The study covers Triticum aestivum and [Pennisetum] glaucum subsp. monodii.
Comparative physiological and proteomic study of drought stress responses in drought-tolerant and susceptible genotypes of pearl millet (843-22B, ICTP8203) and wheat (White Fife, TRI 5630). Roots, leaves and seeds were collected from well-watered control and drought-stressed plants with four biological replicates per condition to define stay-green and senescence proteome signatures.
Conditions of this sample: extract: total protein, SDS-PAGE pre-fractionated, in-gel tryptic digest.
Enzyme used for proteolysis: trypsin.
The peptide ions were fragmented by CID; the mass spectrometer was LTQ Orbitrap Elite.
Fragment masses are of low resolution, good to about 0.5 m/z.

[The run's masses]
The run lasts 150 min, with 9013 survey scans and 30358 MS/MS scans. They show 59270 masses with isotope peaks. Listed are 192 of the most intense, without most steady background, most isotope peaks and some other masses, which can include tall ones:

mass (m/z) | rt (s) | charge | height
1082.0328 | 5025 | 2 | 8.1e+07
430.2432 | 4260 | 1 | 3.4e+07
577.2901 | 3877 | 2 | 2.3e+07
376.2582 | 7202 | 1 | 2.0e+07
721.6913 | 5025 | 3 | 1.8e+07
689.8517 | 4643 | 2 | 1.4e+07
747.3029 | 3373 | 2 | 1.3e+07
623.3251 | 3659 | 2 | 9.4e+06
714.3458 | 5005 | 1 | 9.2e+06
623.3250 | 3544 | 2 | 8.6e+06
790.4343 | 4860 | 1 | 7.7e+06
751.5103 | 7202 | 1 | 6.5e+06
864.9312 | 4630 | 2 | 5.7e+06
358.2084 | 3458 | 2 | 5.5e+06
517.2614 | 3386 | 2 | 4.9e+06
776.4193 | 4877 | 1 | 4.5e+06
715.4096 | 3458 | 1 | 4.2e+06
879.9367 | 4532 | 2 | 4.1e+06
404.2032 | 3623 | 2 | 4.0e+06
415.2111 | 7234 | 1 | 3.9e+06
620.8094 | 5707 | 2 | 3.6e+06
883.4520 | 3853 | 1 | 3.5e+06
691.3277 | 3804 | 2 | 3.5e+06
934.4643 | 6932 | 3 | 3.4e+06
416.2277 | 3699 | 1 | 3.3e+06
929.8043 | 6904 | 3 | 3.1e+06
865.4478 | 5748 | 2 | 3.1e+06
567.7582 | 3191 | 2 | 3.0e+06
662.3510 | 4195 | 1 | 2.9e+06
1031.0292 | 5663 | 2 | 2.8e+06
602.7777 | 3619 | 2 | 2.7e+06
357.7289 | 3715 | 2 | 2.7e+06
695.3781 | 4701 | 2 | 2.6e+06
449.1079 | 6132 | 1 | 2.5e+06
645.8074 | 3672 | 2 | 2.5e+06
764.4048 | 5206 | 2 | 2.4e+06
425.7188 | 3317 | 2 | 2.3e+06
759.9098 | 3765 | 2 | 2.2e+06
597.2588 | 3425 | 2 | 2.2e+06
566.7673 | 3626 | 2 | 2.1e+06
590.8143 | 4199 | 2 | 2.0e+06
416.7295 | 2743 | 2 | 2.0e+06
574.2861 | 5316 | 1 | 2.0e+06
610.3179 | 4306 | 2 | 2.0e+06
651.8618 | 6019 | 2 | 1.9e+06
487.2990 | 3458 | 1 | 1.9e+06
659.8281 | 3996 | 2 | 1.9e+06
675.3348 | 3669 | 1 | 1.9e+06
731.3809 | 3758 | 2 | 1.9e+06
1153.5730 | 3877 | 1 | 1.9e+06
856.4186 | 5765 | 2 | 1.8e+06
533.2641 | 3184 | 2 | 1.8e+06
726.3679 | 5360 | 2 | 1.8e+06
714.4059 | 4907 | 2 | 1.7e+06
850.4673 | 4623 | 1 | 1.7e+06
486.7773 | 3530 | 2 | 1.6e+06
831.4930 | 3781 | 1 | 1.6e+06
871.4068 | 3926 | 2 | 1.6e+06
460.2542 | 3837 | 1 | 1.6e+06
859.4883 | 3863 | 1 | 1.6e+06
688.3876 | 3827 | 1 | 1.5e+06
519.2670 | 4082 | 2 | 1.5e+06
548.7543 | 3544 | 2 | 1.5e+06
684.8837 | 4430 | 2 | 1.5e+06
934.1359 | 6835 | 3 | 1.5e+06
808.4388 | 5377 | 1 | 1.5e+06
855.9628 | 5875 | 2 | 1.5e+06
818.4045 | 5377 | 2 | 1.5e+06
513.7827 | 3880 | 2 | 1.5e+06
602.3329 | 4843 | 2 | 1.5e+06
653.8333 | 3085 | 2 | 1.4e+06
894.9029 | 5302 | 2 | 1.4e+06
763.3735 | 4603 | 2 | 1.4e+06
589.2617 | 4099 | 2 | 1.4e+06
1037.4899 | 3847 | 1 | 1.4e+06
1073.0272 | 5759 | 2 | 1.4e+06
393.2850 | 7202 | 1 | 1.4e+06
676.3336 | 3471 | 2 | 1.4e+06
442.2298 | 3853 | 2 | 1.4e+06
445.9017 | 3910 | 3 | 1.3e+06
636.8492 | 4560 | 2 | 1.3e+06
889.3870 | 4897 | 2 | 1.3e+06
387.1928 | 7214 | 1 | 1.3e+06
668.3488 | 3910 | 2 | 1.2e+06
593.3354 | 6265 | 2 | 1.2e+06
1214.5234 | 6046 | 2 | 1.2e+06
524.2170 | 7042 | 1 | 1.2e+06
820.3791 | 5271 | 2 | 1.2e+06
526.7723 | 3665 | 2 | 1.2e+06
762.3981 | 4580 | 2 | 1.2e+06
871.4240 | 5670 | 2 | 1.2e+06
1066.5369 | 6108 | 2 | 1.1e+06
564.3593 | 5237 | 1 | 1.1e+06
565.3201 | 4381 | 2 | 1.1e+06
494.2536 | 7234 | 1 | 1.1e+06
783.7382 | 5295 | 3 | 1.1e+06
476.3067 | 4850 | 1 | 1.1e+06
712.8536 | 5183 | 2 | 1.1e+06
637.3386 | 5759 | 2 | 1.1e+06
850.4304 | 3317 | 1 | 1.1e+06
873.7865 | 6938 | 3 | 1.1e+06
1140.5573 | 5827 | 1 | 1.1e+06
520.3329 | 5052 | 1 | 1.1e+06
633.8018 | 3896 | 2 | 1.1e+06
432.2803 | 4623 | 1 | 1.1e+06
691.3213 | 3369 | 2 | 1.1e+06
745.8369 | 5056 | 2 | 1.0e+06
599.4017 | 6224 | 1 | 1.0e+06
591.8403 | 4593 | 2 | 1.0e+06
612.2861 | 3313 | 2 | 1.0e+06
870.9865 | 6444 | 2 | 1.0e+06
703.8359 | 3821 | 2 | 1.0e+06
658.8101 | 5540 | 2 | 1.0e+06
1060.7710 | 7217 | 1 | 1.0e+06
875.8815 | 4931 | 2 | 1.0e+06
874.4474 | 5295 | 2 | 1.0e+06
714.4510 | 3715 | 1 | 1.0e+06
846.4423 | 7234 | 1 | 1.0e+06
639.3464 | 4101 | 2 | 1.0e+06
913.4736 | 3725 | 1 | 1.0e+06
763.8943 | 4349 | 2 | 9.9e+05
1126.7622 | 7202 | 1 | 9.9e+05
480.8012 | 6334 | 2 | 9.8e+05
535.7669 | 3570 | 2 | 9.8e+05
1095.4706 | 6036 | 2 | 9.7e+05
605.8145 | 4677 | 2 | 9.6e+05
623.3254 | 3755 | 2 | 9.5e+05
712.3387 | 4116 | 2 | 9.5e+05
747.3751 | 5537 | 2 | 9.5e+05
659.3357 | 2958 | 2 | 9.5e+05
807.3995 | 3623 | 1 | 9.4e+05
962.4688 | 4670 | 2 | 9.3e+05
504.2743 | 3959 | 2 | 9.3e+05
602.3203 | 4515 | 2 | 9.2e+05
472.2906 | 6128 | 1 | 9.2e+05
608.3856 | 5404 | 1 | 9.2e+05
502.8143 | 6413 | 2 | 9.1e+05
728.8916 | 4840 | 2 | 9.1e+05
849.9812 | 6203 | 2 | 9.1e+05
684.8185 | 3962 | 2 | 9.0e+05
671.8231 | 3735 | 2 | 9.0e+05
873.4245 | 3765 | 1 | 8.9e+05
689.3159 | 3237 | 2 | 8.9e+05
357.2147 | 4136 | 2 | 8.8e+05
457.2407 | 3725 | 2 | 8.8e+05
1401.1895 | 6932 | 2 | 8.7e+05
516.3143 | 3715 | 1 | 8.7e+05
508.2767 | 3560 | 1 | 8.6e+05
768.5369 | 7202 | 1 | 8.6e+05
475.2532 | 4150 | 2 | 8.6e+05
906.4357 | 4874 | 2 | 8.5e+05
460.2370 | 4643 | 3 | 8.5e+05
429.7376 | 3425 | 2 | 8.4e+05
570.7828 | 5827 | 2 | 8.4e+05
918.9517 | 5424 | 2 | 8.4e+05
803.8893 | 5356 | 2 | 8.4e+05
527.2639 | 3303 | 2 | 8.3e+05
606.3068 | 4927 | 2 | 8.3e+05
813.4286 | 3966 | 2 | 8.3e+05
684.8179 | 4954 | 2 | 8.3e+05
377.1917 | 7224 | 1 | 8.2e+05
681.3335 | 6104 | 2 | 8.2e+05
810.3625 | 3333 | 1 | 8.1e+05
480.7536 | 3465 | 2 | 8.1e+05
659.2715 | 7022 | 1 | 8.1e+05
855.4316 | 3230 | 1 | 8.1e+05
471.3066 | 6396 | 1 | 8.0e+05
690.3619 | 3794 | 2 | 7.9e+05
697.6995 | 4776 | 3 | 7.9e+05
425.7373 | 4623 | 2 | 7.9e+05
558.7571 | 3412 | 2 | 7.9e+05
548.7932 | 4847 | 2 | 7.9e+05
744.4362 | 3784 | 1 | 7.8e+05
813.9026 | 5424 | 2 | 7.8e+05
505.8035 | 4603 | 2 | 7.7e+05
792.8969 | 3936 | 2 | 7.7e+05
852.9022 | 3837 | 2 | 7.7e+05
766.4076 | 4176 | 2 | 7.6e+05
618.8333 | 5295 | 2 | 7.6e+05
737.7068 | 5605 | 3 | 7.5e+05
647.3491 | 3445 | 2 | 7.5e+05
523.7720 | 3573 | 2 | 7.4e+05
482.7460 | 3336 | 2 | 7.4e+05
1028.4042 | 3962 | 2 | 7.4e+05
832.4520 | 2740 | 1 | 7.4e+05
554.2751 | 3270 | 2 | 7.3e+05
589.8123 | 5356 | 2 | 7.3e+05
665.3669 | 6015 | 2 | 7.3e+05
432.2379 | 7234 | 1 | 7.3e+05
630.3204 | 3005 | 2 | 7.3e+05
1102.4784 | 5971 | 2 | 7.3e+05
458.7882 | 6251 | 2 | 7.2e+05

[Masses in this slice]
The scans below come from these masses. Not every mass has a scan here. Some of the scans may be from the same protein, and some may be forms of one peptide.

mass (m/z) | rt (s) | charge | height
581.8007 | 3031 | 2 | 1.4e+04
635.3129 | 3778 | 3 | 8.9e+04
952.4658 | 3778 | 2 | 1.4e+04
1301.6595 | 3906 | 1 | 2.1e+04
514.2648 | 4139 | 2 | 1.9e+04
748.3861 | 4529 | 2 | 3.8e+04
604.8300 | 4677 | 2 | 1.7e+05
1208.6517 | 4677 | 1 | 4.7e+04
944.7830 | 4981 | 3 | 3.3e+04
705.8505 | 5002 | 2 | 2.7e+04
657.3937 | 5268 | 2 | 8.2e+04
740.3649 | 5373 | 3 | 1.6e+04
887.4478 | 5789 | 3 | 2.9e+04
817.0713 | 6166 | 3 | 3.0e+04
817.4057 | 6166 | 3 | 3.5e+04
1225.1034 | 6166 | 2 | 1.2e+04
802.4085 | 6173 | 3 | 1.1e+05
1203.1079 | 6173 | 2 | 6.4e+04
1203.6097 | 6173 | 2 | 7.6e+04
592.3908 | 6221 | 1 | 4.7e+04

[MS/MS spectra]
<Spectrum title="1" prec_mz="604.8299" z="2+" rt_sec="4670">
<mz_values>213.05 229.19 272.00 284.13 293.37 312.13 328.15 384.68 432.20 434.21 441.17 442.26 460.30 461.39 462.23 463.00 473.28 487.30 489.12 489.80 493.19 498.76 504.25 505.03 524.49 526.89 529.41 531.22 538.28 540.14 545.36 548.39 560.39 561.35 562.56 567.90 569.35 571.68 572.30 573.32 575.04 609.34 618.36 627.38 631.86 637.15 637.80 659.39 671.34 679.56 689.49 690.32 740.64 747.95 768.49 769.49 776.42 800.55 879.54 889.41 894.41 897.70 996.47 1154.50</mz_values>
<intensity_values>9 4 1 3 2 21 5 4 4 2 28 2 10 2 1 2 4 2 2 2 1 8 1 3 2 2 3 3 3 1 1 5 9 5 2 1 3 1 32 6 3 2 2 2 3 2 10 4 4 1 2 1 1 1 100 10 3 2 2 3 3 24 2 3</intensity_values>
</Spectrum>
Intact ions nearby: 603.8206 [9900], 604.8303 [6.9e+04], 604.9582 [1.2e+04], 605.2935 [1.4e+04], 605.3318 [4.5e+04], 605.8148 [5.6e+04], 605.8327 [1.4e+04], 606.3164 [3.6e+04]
Suggested sequence: (ac)-AVVEPVPGGDVK
Match confidence: 99%
Runners-up: n/a
From: Small ribosomal subunit protein uS7c (LOC123068729, A0A9R1JSD6, Triticum aestivum)
Matched peaks:
768.49: y8
572.30: y6
441.17: b4
897.70: y9
312.13: b3
769.49: y8 M+1
213.05: b2
498.76: y10^2
573.32: y6 M+1
548.39: y11^2
671.34: y7
229.19: y2-NH3
384.68: y8^2
284.13: a3
538.28: b5
637.15: b6
996.47: y10
442.26: b4 M+1
879.54: y9-H2O
609.34: a6

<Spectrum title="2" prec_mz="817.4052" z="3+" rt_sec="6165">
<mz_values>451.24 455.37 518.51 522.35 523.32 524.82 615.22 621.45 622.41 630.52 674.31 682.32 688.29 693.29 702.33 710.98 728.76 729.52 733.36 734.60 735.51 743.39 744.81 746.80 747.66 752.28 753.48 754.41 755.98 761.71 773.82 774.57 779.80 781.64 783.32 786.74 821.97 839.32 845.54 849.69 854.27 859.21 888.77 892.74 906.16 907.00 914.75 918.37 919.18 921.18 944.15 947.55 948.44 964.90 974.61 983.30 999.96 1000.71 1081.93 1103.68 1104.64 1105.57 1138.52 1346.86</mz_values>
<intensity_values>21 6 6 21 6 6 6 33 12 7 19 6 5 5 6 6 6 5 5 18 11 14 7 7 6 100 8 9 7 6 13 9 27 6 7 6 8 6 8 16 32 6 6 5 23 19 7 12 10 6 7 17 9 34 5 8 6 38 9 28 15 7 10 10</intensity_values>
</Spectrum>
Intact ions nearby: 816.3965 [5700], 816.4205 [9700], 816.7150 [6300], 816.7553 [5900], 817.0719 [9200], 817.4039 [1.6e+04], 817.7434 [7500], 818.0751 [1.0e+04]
Suggested sequence: (carb)-AAGDEEQGFRPLDEASLVAYIR
Match confidence: 80%
Runners-up: something unlisted, 20%
From: S-methyl-5-thioribose kinase (CFC21_026333, A0A9R1JCJ9, Triticum aestivum), if the peptide is right
Matched peaks:
752.28: y13^2
1000.71: b19^2
964.90: b18^2
621.45: y5
854.27: y15^2
779.80: y21^3 or b14^2
451.24: y3
522.35: y4
674.31: y12^2
734.60: y6
918.37: y16^2
622.41: y5 M+1
735.51: y6 M+1
1346.86: y12
1138.52: b21^2
1081.93: b20^2
783.32: b8-H2O
859.21: b16^2
523.32: y4 M+1
892.74: y8

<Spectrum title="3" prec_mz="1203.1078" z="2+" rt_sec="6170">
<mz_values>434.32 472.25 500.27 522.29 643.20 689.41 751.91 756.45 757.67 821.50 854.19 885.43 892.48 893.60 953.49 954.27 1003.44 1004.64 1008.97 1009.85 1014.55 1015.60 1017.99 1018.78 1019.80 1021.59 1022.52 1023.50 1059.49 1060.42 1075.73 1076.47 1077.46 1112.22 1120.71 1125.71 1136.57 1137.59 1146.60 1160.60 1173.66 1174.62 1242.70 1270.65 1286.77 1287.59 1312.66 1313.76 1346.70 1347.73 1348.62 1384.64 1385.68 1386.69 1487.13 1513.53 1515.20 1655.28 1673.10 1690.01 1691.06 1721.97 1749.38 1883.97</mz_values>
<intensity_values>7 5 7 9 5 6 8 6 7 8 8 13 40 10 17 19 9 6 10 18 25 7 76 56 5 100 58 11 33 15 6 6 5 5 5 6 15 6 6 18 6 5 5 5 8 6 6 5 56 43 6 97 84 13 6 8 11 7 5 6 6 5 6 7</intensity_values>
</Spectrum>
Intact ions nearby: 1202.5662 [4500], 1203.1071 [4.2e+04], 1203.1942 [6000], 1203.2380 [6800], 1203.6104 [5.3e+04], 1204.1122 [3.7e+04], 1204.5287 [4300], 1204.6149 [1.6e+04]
Suggested sequence: (ac)-AAADEAQGFRPLDEASLVAYIR
Match confidence: 99%
Runners-up: n/a
From: a variant or close relative of S-methyl-5-thioribose kinase (CFC21_026333, A0A9R1JCJ9, Triticum aestivum)
Matched peaks:
1021.59: y9
1384.64: b13
1385.68: b13 M+1
1017.99: y18^2
1022.52: y9 M+1
1346.70: y12
1347.73: y12 M+1
892.48: y8
1059.49: b10
953.49: y17^2
1136.57: y10
1060.42: b10 M+1
885.43: b9-H2O
893.60: y8 M+1
1008.97: y18-H2O^2
522.29: y4
821.50: y7
854.19: y15^2
751.91: y13^2
500.27: b5
1883.97: b18
434.32: y3-NH3
1137.59: y10 M+1
1146.60: y21^2
1075.73: y19^2
1690.01: y15-NH3
756.45: b8
1691.06: y15-NH3 M+1
472.25: a5

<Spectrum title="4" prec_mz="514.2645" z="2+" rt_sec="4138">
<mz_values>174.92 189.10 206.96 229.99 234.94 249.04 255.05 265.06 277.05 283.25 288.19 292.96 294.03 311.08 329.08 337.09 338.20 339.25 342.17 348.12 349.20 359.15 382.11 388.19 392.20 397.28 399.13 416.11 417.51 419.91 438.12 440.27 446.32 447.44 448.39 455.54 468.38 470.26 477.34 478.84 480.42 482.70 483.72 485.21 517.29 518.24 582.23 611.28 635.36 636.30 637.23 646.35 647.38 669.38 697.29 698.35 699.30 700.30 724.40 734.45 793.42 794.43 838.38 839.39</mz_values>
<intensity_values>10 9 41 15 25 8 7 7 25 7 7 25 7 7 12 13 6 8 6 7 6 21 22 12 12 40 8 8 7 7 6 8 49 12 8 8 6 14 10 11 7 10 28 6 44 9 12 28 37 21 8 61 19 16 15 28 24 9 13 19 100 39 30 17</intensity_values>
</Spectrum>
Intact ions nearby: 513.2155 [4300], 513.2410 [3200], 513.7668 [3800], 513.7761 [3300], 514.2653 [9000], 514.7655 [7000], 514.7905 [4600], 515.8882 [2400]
Suggested sequence: AYFEASALR
Match confidence: 99%
Runners-up: n/a
From: S-methyl-5-thioribose kinase (CFC21_026333, A0A9R1JCJ9, Triticum aestivum)
Matched peaks:
793.42: y7
646.35: y6
446.32: y4
517.29: y5
206.96: a2
397.28: y7^2
794.43: y7 M+1
234.94: b2
382.11: b3
359.15: y3
647.38: y6 M+1
669.38: b6
447.44: y4 M+1
582.23: b5
478.84: y8^2
174.92: y1
518.24: y5 M+1
288.19: y2
342.17: y3-NH3

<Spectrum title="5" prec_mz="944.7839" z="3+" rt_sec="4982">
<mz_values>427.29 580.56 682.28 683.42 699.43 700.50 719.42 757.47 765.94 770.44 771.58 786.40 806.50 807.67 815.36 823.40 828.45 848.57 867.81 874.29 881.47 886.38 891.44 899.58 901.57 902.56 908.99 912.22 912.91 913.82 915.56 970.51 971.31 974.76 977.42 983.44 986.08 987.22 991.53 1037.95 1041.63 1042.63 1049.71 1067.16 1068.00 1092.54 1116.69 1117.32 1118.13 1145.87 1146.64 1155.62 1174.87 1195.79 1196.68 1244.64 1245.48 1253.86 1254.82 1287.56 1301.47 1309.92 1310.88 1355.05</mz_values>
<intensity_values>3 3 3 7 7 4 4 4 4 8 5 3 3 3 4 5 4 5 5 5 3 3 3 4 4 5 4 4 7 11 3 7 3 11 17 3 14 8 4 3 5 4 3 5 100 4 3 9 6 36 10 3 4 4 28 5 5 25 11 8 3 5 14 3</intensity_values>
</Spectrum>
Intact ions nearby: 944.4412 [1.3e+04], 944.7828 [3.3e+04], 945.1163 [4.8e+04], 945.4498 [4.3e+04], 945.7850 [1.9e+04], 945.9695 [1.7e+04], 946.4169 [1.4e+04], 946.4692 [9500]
Suggested sequence: VNIDTGVYEPVDNEGTNEEALAHFAK
Match confidence: 99%
Runners-up: n/a
From: Patatin (CFC21_096774, A0A9R1MZ12, Triticum aestivum)
Matched peaks:
1145.87: y21^2
1253.86: y23^2
977.42: y18-NH3^2 or y18-H2O^2
986.08: y18^2
1117.32: y20^2
1287.56: y12
699.43: b7
823.40: y15^2
757.47: y7
991.53: b9
765.94: y14^2
700.50: b7 M+1
886.38: y8

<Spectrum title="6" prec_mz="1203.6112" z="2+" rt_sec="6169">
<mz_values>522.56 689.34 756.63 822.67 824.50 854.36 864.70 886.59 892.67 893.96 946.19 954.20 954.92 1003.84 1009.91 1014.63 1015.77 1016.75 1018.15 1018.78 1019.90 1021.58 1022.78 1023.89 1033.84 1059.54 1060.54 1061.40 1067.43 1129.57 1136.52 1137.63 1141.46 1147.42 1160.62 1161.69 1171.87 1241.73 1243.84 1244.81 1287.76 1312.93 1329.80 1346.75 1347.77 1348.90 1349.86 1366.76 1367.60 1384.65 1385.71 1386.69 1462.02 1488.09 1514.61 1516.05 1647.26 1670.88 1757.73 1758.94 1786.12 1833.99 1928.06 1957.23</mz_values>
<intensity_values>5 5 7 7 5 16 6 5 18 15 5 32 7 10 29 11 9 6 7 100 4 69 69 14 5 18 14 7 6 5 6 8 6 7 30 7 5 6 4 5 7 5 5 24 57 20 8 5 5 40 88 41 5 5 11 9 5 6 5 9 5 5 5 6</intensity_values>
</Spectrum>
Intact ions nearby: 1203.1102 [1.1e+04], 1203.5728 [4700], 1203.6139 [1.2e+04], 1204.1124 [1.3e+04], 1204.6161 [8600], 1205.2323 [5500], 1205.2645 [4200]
Suggested sequence: (carb)-AAADEAQGFRPLDEASLVAYIR
Match confidence: 35%
Runners-up: something unlisted, 65%
From: a variant or close relative of S-methyl-5-thioribose kinase (CFC21_026333, A0A9R1JCJ9, Triticum aestivum), if the peptide is right
Matched peaks:
1385.71: b13
1021.58: y9
1386.69: b13 M+1
1346.75: y12
892.67: y8
854.36: y15^2
1060.54: b10
1514.61: b14
1137.63: y21-H2O^2
1061.40: b10 M+1
1018.15: y18^2
1136.52: y10
1367.60: b13-H2O
1129.57: a11
1928.06: a19
1329.80: y12-NH3

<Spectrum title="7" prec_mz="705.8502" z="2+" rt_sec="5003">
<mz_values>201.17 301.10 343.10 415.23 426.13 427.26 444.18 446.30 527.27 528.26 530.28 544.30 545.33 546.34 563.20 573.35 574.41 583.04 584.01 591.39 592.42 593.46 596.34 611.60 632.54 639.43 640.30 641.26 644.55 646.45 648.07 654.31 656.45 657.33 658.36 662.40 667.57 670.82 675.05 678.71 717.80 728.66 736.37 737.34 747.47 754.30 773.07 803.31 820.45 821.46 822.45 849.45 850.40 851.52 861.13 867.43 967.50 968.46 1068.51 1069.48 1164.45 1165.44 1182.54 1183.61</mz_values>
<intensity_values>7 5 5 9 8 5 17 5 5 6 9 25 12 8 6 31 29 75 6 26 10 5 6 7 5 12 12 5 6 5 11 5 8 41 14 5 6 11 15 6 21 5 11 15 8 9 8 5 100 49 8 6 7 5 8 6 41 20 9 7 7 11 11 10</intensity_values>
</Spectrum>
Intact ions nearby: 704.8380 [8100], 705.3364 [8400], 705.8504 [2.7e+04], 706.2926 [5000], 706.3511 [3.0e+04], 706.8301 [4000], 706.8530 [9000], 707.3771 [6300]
Suggested sequence: DINTFYLENGPK
Match confidence: 99%
Runners-up: n/a
From: Patatin (CFC21_096774, A0A9R1MZ12, Triticum aestivum)
Matched peaks:
820.45: y7
583.04: y10-H2O^2
821.46: y7 M+1
967.50: y8
657.33: y6
573.35: b5-H2O
591.39: b5
544.30: y5
968.46: y8 M+1
444.18: b4
737.34: b6-NH3
658.36: y6 M+1
639.43: y6-H2O or y11-H2O^2
545.33: y5 M+1
736.37: b6-H2O
1182.54: y10
592.42: b5 M+1
415.23: y4
754.30: b6
1068.51: y9
426.13: b4-H2O
850.40: b7-NH3
1069.48: y9 M+1
201.17: a2
563.20: a5
867.43: b7
849.45: b7-H2O
301.10: y3
803.31: y7-NH3
851.52: b7-NH3 M+1
343.10: b3
527.27: y5-NH3

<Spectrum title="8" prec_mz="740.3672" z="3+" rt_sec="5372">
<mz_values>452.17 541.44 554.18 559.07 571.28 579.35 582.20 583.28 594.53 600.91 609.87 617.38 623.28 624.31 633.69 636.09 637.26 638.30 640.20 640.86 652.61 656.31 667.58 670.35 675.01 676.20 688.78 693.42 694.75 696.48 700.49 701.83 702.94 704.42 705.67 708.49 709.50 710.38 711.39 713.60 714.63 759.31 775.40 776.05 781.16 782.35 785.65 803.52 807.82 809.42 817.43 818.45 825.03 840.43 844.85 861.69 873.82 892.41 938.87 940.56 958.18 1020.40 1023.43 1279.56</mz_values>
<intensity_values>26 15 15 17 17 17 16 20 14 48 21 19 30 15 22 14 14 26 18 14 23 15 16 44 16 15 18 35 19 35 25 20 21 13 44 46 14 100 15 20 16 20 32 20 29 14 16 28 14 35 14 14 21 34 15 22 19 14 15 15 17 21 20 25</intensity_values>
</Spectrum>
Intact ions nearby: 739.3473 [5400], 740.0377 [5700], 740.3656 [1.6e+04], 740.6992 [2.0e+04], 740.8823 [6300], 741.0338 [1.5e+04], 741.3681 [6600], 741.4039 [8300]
Suggested sequence: LTEQVVFSDPYMVSK(carb)YNR
Match confidence: 90%
Runners-up: n/a
From: S-methyl-5-thioribose kinase (CFC21_026333, A0A9R1JCJ9, Triticum aestivum)
Matched peaks:
710.38: y5
600.91: y9^2
670.35: b6
705.67: b12^2
809.42: y6
775.40: y12^2
623.28: y4
452.17: y3
1279.56: b11
825.03: y13^2
701.83: y11^2
1023.43: b17^2
640.20: b11^2
571.28: b5
711.39: y5 M+1
624.31: y4 M+1
940.56: y7
817.43: b7

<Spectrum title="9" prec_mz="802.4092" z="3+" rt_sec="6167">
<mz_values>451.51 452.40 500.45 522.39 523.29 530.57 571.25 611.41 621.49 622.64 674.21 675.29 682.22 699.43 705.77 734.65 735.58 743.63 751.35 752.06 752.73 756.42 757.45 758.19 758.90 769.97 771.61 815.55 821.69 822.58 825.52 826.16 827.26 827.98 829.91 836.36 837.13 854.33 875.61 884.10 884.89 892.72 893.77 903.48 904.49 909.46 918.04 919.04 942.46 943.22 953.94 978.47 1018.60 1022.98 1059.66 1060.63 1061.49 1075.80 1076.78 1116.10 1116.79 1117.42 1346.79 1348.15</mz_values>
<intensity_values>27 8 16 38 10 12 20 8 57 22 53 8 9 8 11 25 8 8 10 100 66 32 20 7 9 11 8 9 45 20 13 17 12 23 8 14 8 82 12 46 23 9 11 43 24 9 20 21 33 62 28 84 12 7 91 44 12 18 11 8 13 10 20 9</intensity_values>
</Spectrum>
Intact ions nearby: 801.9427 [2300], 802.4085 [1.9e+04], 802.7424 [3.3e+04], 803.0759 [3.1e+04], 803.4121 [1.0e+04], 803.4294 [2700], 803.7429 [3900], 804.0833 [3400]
The same neutral mass as scan 3, at another charge and at about the same time. Shared peaks include that scan's y4, y7, y8, y12, y13^2, y15^2, y17^2 and y19^2.
Suggested sequence: (ac)-AAADEAQGFRPLDEASLVAYIR
Match confidence: 99%
Runners-up: n/a
From: a variant or close relative of S-methyl-5-thioribose kinase (CFC21_026333, A0A9R1JCJ9, Triticum aestivum)
Matched peaks:
752.06: y13^2
1059.66: b10 or b20^2
978.47: b19^2
854.33: y15^2
621.49: y5
674.21: y12^2
884.10: b17-H2O^2
821.69: y7
903.48: b9
522.39: y4
942.46: b18^2
756.42: b8
953.94: y17^2
451.51: y3
734.65: y6
904.49: b9 M+1
622.64: y5 M+1
918.04: y16^2
571.25: b6
1346.79: y12
822.58: y7 M+1
1075.80: y19^2
500.45: b5
825.52: y14^2
875.61: y8-NH3 or a9
530.57: b10^2
523.29: y4 M+1
892.72: y8
1116.10: b21^2
735.58: y6 M+1
699.43: b7
452.40: y3 M+1

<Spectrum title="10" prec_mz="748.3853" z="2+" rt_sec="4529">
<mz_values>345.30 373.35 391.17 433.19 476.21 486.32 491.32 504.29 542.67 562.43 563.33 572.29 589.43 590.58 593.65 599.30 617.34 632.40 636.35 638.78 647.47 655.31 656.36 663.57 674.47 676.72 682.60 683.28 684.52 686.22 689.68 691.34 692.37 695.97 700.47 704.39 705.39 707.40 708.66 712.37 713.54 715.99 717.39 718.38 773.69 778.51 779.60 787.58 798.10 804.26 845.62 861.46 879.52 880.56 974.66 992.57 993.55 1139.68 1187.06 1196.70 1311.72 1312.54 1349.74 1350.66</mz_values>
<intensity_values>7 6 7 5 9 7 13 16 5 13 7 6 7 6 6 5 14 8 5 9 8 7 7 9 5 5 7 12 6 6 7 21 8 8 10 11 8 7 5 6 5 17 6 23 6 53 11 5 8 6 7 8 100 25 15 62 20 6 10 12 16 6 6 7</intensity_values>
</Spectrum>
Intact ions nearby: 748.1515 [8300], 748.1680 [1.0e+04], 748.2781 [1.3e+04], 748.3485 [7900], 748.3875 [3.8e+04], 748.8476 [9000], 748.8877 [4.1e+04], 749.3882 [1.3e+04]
Suggested sequence: IADGFLTSEASTGVK
Match confidence: 99%
Runners-up: n/a
From: Aspergillus nuclease S1 (CFC21_019524, A0A9R1E5M2, Triticum aestivum)
Matched peaks:
879.52: y9
992.57: y10
778.51: y8
880.56: y9 M+1
718.38: b7
691.34: y7
993.55: y10 M+1
504.29: b5
1311.72: y13
974.66: y10-H2O
617.34: b6
491.32: y5
562.43: y6
1196.70: y12
779.60: y8 M+1
700.47: b7-H2O
476.21: a5
692.37: y7 M+1
647.47: y13-H2O^2
861.46: y9-H2O
656.36: y13^2
589.43: a6
486.32: b5-H2O
1139.68: y11
1349.74: b14
1312.54: y13 M+1
787.58: b8-H2O
674.47: y7-NH3
599.30: b6-H2O

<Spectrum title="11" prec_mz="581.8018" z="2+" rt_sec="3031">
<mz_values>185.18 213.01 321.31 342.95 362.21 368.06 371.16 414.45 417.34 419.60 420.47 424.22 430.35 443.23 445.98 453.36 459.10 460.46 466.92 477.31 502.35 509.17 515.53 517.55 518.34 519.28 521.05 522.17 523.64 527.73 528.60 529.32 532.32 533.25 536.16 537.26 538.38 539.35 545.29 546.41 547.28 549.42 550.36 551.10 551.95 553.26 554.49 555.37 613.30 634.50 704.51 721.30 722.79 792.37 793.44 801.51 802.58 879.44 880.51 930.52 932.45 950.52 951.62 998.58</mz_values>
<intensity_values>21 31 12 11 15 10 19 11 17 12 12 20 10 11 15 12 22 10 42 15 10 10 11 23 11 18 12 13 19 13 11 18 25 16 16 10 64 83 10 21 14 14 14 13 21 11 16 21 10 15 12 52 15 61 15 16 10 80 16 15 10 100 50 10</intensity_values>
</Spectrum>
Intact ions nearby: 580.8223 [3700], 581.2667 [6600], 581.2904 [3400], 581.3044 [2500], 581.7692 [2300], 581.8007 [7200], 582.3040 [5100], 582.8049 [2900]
Suggested sequence: VLASASDDGTVK
Match confidence: 99%
Runners-up: n/a
From: Probable cytosolic iron-sulfur protein assembly protein CIAO1 homolog (CFC21_104605, A0A9R1MA90, Triticum aestivum)
Matched peaks:
950.52: y10
879.44: y9
792.37: y8
721.30: y7
951.62: y10 M+1
213.01: b2
532.32: y11^2
185.18: a2
424.22: b5-H2O
371.16: b4
519.28: y5
529.32: b6
880.51: y9 M+1
793.44: y8 M+1
932.45: y10-H2O

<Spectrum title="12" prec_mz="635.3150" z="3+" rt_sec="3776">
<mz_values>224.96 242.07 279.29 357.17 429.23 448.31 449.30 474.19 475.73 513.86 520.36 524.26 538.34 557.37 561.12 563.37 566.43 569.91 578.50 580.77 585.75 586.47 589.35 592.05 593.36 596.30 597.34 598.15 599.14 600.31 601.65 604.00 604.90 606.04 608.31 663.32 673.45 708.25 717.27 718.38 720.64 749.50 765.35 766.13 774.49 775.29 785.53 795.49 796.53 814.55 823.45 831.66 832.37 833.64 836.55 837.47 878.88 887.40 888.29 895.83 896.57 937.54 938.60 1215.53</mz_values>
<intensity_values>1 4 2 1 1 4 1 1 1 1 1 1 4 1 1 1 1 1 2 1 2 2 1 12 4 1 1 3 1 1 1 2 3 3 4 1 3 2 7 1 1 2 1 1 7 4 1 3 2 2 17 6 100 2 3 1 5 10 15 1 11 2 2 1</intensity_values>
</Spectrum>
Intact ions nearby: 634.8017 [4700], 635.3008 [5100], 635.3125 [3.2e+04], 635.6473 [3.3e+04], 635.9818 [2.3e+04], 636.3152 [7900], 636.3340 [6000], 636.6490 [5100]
Suggested sequence: IQDDSLTGHTSSVDISTK
Match confidence: 99%
Runners-up: n/a
From: Patatin (CFC21_096774, A0A9R1MZ12, Triticum aestivum)
Matched peaks:
832.37: y16^2
592.05: y17-H2O^3 or y17-NH3^3
887.40: y17-NH3^2 or y17-H2O^2
717.27: y14^2
774.49: y15^2
448.31: y4
242.07: b2
836.55: y8
673.45: y13^2
937.54: y9
449.30: y4 M+1
837.47: y8 M+1

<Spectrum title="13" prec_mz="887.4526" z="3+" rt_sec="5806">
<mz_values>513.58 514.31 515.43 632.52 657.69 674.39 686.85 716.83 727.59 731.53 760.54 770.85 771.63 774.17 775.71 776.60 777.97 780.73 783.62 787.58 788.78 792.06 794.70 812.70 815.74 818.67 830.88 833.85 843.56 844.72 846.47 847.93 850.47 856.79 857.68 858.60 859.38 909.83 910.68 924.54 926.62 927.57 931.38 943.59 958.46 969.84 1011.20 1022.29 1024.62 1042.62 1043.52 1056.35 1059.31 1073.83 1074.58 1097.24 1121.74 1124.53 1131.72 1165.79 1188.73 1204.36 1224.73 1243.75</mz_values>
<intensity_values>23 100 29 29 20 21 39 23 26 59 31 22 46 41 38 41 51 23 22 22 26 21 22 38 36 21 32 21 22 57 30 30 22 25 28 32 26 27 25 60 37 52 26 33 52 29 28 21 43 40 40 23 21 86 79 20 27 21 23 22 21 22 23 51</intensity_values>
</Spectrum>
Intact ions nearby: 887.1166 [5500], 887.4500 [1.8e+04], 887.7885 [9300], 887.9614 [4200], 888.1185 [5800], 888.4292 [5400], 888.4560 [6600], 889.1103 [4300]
Suggested sequence: no reliable match

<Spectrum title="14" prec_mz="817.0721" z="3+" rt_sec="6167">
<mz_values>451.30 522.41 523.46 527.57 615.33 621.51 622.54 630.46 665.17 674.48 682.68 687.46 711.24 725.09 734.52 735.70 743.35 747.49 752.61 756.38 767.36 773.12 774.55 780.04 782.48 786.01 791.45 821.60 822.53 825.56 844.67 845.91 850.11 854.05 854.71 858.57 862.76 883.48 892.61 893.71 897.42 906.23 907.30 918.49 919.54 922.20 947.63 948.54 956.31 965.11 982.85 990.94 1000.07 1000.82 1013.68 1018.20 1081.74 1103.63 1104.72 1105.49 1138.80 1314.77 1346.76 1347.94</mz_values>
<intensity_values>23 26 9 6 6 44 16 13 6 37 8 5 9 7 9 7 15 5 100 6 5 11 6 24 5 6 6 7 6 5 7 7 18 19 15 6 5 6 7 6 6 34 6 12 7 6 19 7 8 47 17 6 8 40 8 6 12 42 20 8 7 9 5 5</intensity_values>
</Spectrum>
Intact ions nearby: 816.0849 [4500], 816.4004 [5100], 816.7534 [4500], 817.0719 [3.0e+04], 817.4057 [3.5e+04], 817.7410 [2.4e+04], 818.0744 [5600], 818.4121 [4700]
Suggested sequence: (ac)-AAGDEEQGFRPLDEASLVAYIR
Match confidence: 99%
Runners-up: n/a
From: S-methyl-5-thioribose kinase (CFC21_026333, A0A9R1JCJ9, Triticum aestivum)
Matched peaks:
621.51: y5
1103.63: b10
906.23: b17-H2O^2
522.41: y4
451.30: y3
854.05: y15^2
982.85: y17^2
622.54: y5 M+1
743.35: b7
1081.74: b20^2
918.49: y16^2
734.52: y6
523.46: y4 M+1
1000.07: b19^2
821.60: y7
892.61: y8
858.57: b16^2
615.33: b6
1346.76: y12
1347.94: y12 M+1
825.56: y14^2
782.48: b8-H2O

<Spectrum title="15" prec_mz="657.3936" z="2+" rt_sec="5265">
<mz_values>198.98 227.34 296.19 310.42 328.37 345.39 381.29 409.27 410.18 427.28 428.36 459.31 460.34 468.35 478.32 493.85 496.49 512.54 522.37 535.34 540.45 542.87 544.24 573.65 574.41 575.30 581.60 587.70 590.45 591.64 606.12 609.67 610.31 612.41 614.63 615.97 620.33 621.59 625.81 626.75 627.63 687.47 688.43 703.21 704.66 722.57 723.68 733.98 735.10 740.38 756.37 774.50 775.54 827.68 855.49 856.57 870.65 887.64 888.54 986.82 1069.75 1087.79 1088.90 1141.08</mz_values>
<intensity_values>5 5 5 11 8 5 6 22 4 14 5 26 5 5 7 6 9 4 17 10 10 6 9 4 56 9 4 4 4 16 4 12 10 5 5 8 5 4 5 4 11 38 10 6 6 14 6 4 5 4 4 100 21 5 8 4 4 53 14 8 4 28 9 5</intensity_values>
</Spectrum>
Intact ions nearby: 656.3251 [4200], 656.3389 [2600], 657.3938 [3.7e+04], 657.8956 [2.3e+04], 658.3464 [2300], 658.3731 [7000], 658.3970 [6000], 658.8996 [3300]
Suggested sequence: LITVLSIDGGGIR
Match confidence: 99%
Runners-up: n/a
From: Patatin (CFC21_096774, A0A9R1MZ12, Triticum aestivum)
Matched peaks:
774.50: y8
574.41: y6
887.64: y9
687.47: y7
1087.79: y11
459.31: y5
409.27: b4-H2O
775.54: y8 M+1
522.37: b5-H2O
888.54: y9 M+1
722.57: b7-H2O
427.28: b4
310.42: b3-H2O
627.63: b6
540.45: b5
688.43: y7 M+1
535.34: y11-H2O^2
575.30: y6 M+1
1088.90: y11 M+1
986.82: y10
855.49: b8
493.85: y10^2
723.68: b7-H2O M+1
227.34: b2
428.36: b4 M+1
827.68: a8
460.34: y5 M+1
345.39: y3
410.18: b4-H2O M+1
512.54: a5
856.57: b8 M+1
1069.75: y11-H2O

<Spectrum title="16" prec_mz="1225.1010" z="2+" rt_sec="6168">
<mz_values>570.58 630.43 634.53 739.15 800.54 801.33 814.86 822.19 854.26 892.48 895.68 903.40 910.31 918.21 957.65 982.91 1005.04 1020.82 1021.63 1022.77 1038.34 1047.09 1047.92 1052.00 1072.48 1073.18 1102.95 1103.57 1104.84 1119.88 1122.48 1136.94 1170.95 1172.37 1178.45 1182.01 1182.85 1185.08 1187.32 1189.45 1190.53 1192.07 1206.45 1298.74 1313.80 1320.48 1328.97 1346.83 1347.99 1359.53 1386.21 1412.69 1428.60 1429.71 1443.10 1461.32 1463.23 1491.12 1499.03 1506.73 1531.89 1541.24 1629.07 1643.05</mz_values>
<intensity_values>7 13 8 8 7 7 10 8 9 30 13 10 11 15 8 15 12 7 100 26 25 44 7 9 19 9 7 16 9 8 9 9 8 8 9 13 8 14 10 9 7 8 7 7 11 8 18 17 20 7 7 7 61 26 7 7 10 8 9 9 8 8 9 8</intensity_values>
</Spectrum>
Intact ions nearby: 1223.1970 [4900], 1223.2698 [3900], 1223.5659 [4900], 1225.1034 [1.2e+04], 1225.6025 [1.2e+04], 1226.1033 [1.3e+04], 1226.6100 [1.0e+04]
The same neutral mass as scan 14, in a different charge state and at about the same time. Recurring here: scan 14's b10, y8, y12, y15^2, y16^2 and y17^2.
Suggested sequence: (ac)-AAGDEEQGFRPLDEASLVAYIR
Match confidence: 99%
Runners-up: n/a
From: S-methyl-5-thioribose kinase (CFC21_026333, A0A9R1JCJ9, Triticum aestivum)
Matched peaks:
1021.63: y9
1428.60: b13
1047.09: y18^2
892.48: y8
1022.77: y9 M+1
1429.71: b13 M+1
1346.83: y12
1103.57: b10
982.91: y17^2
918.21: y16^2
1313.80: b12
854.26: y15^2
1104.84: y19^2
800.54: b8

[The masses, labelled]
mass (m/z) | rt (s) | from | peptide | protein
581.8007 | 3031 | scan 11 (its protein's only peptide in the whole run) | VLASASDDGTVK | Probable cytosolic iron-sulfur protein assembly protein CIAO1 homolog (A0A9R1MA90) (rests on one peptide)
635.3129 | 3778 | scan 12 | IQDDSLTGHTSSVDISTK | Patatin (A0A9R1MZ12)
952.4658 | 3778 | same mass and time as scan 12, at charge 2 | IQDDSLTGHTSSVDISTK | Patatin (A0A9R1MZ12)
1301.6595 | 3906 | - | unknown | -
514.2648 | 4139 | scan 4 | AYFEASALR | S-methyl-5-thioribose kinase (A0A9R1JCJ9)
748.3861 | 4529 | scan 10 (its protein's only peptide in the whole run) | IADGFLTSEASTGVK | Aspergillus nuclease S1 (A0A9R1E5M2) (rests on one peptide)
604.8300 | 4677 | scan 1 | (ac)-AVVEPVPGGDVK | Small ribosomal subunit protein uS7c (A0A9R1JSD6)
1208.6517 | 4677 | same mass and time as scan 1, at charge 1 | (ac)-AVVEPVPGGDVK | Small ribosomal subunit protein uS7c (A0A9R1JSD6)
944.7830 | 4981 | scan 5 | VNIDTGVYEPVDNEGTNEEALAHFAK | Patatin (A0A9R1MZ12)
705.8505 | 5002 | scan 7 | DINTFYLENGPK | Patatin (A0A9R1MZ12)
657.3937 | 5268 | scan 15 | LITVLSIDGGGIR | Patatin (A0A9R1MZ12)
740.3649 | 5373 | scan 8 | LTEQVVFSDPYMVSK(carb)YNR | S-methyl-5-thioribose kinase (A0A9R1JCJ9)
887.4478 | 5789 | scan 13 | unknown | -
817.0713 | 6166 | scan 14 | (ac)-AAGDEEQGFRPLDEASLVAYIR | S-methyl-5-thioribose kinase (A0A9R1JCJ9)
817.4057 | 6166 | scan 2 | (carb)-AAGDEEQGFRPLDEASLVAYIR (uncertain) | S-methyl-5-thioribose kinase (A0A9R1JCJ9), if the peptide is right
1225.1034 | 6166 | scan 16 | (ac)-AAGDEEQGFRPLDEASLVAYIR | S-methyl-5-thioribose kinase (A0A9R1JCJ9)
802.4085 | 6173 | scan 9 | (ac)-AAADEAQGFRPLDEASLVAYIR | a variant or close relative of S-methyl-5-thioribose kinase (A0A9R1JCJ9)
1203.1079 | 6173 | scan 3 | (ac)-AAADEAQGFRPLDEASLVAYIR | a variant or close relative of S-methyl-5-thioribose kinase (A0A9R1JCJ9)
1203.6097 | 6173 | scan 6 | (carb)-AAADEAQGFRPLDEASLVAYIR (only a guess) | a variant or close relative of S-methyl-5-thioribose kinase (A0A9R1JCJ9), if the peptide is right
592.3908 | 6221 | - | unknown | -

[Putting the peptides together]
- Scans 3, 4, 8, 9, 14 and 16: 4 peptides of S-methyl-5-thioribose kinase (CFC21_026333, A0A9R1JCJ9, Triticum aestivum) or of its close relatives. Scans 2 and 6 may belong here too.
- Scans 5, 7, 12 and 15: 4 peptides of Patatin (CFC21_096774, A0A9R1MZ12, Triticum aestivum). These scans cover residues 19-31, 91-102, 327-344 and 365-390 of its 408 residues.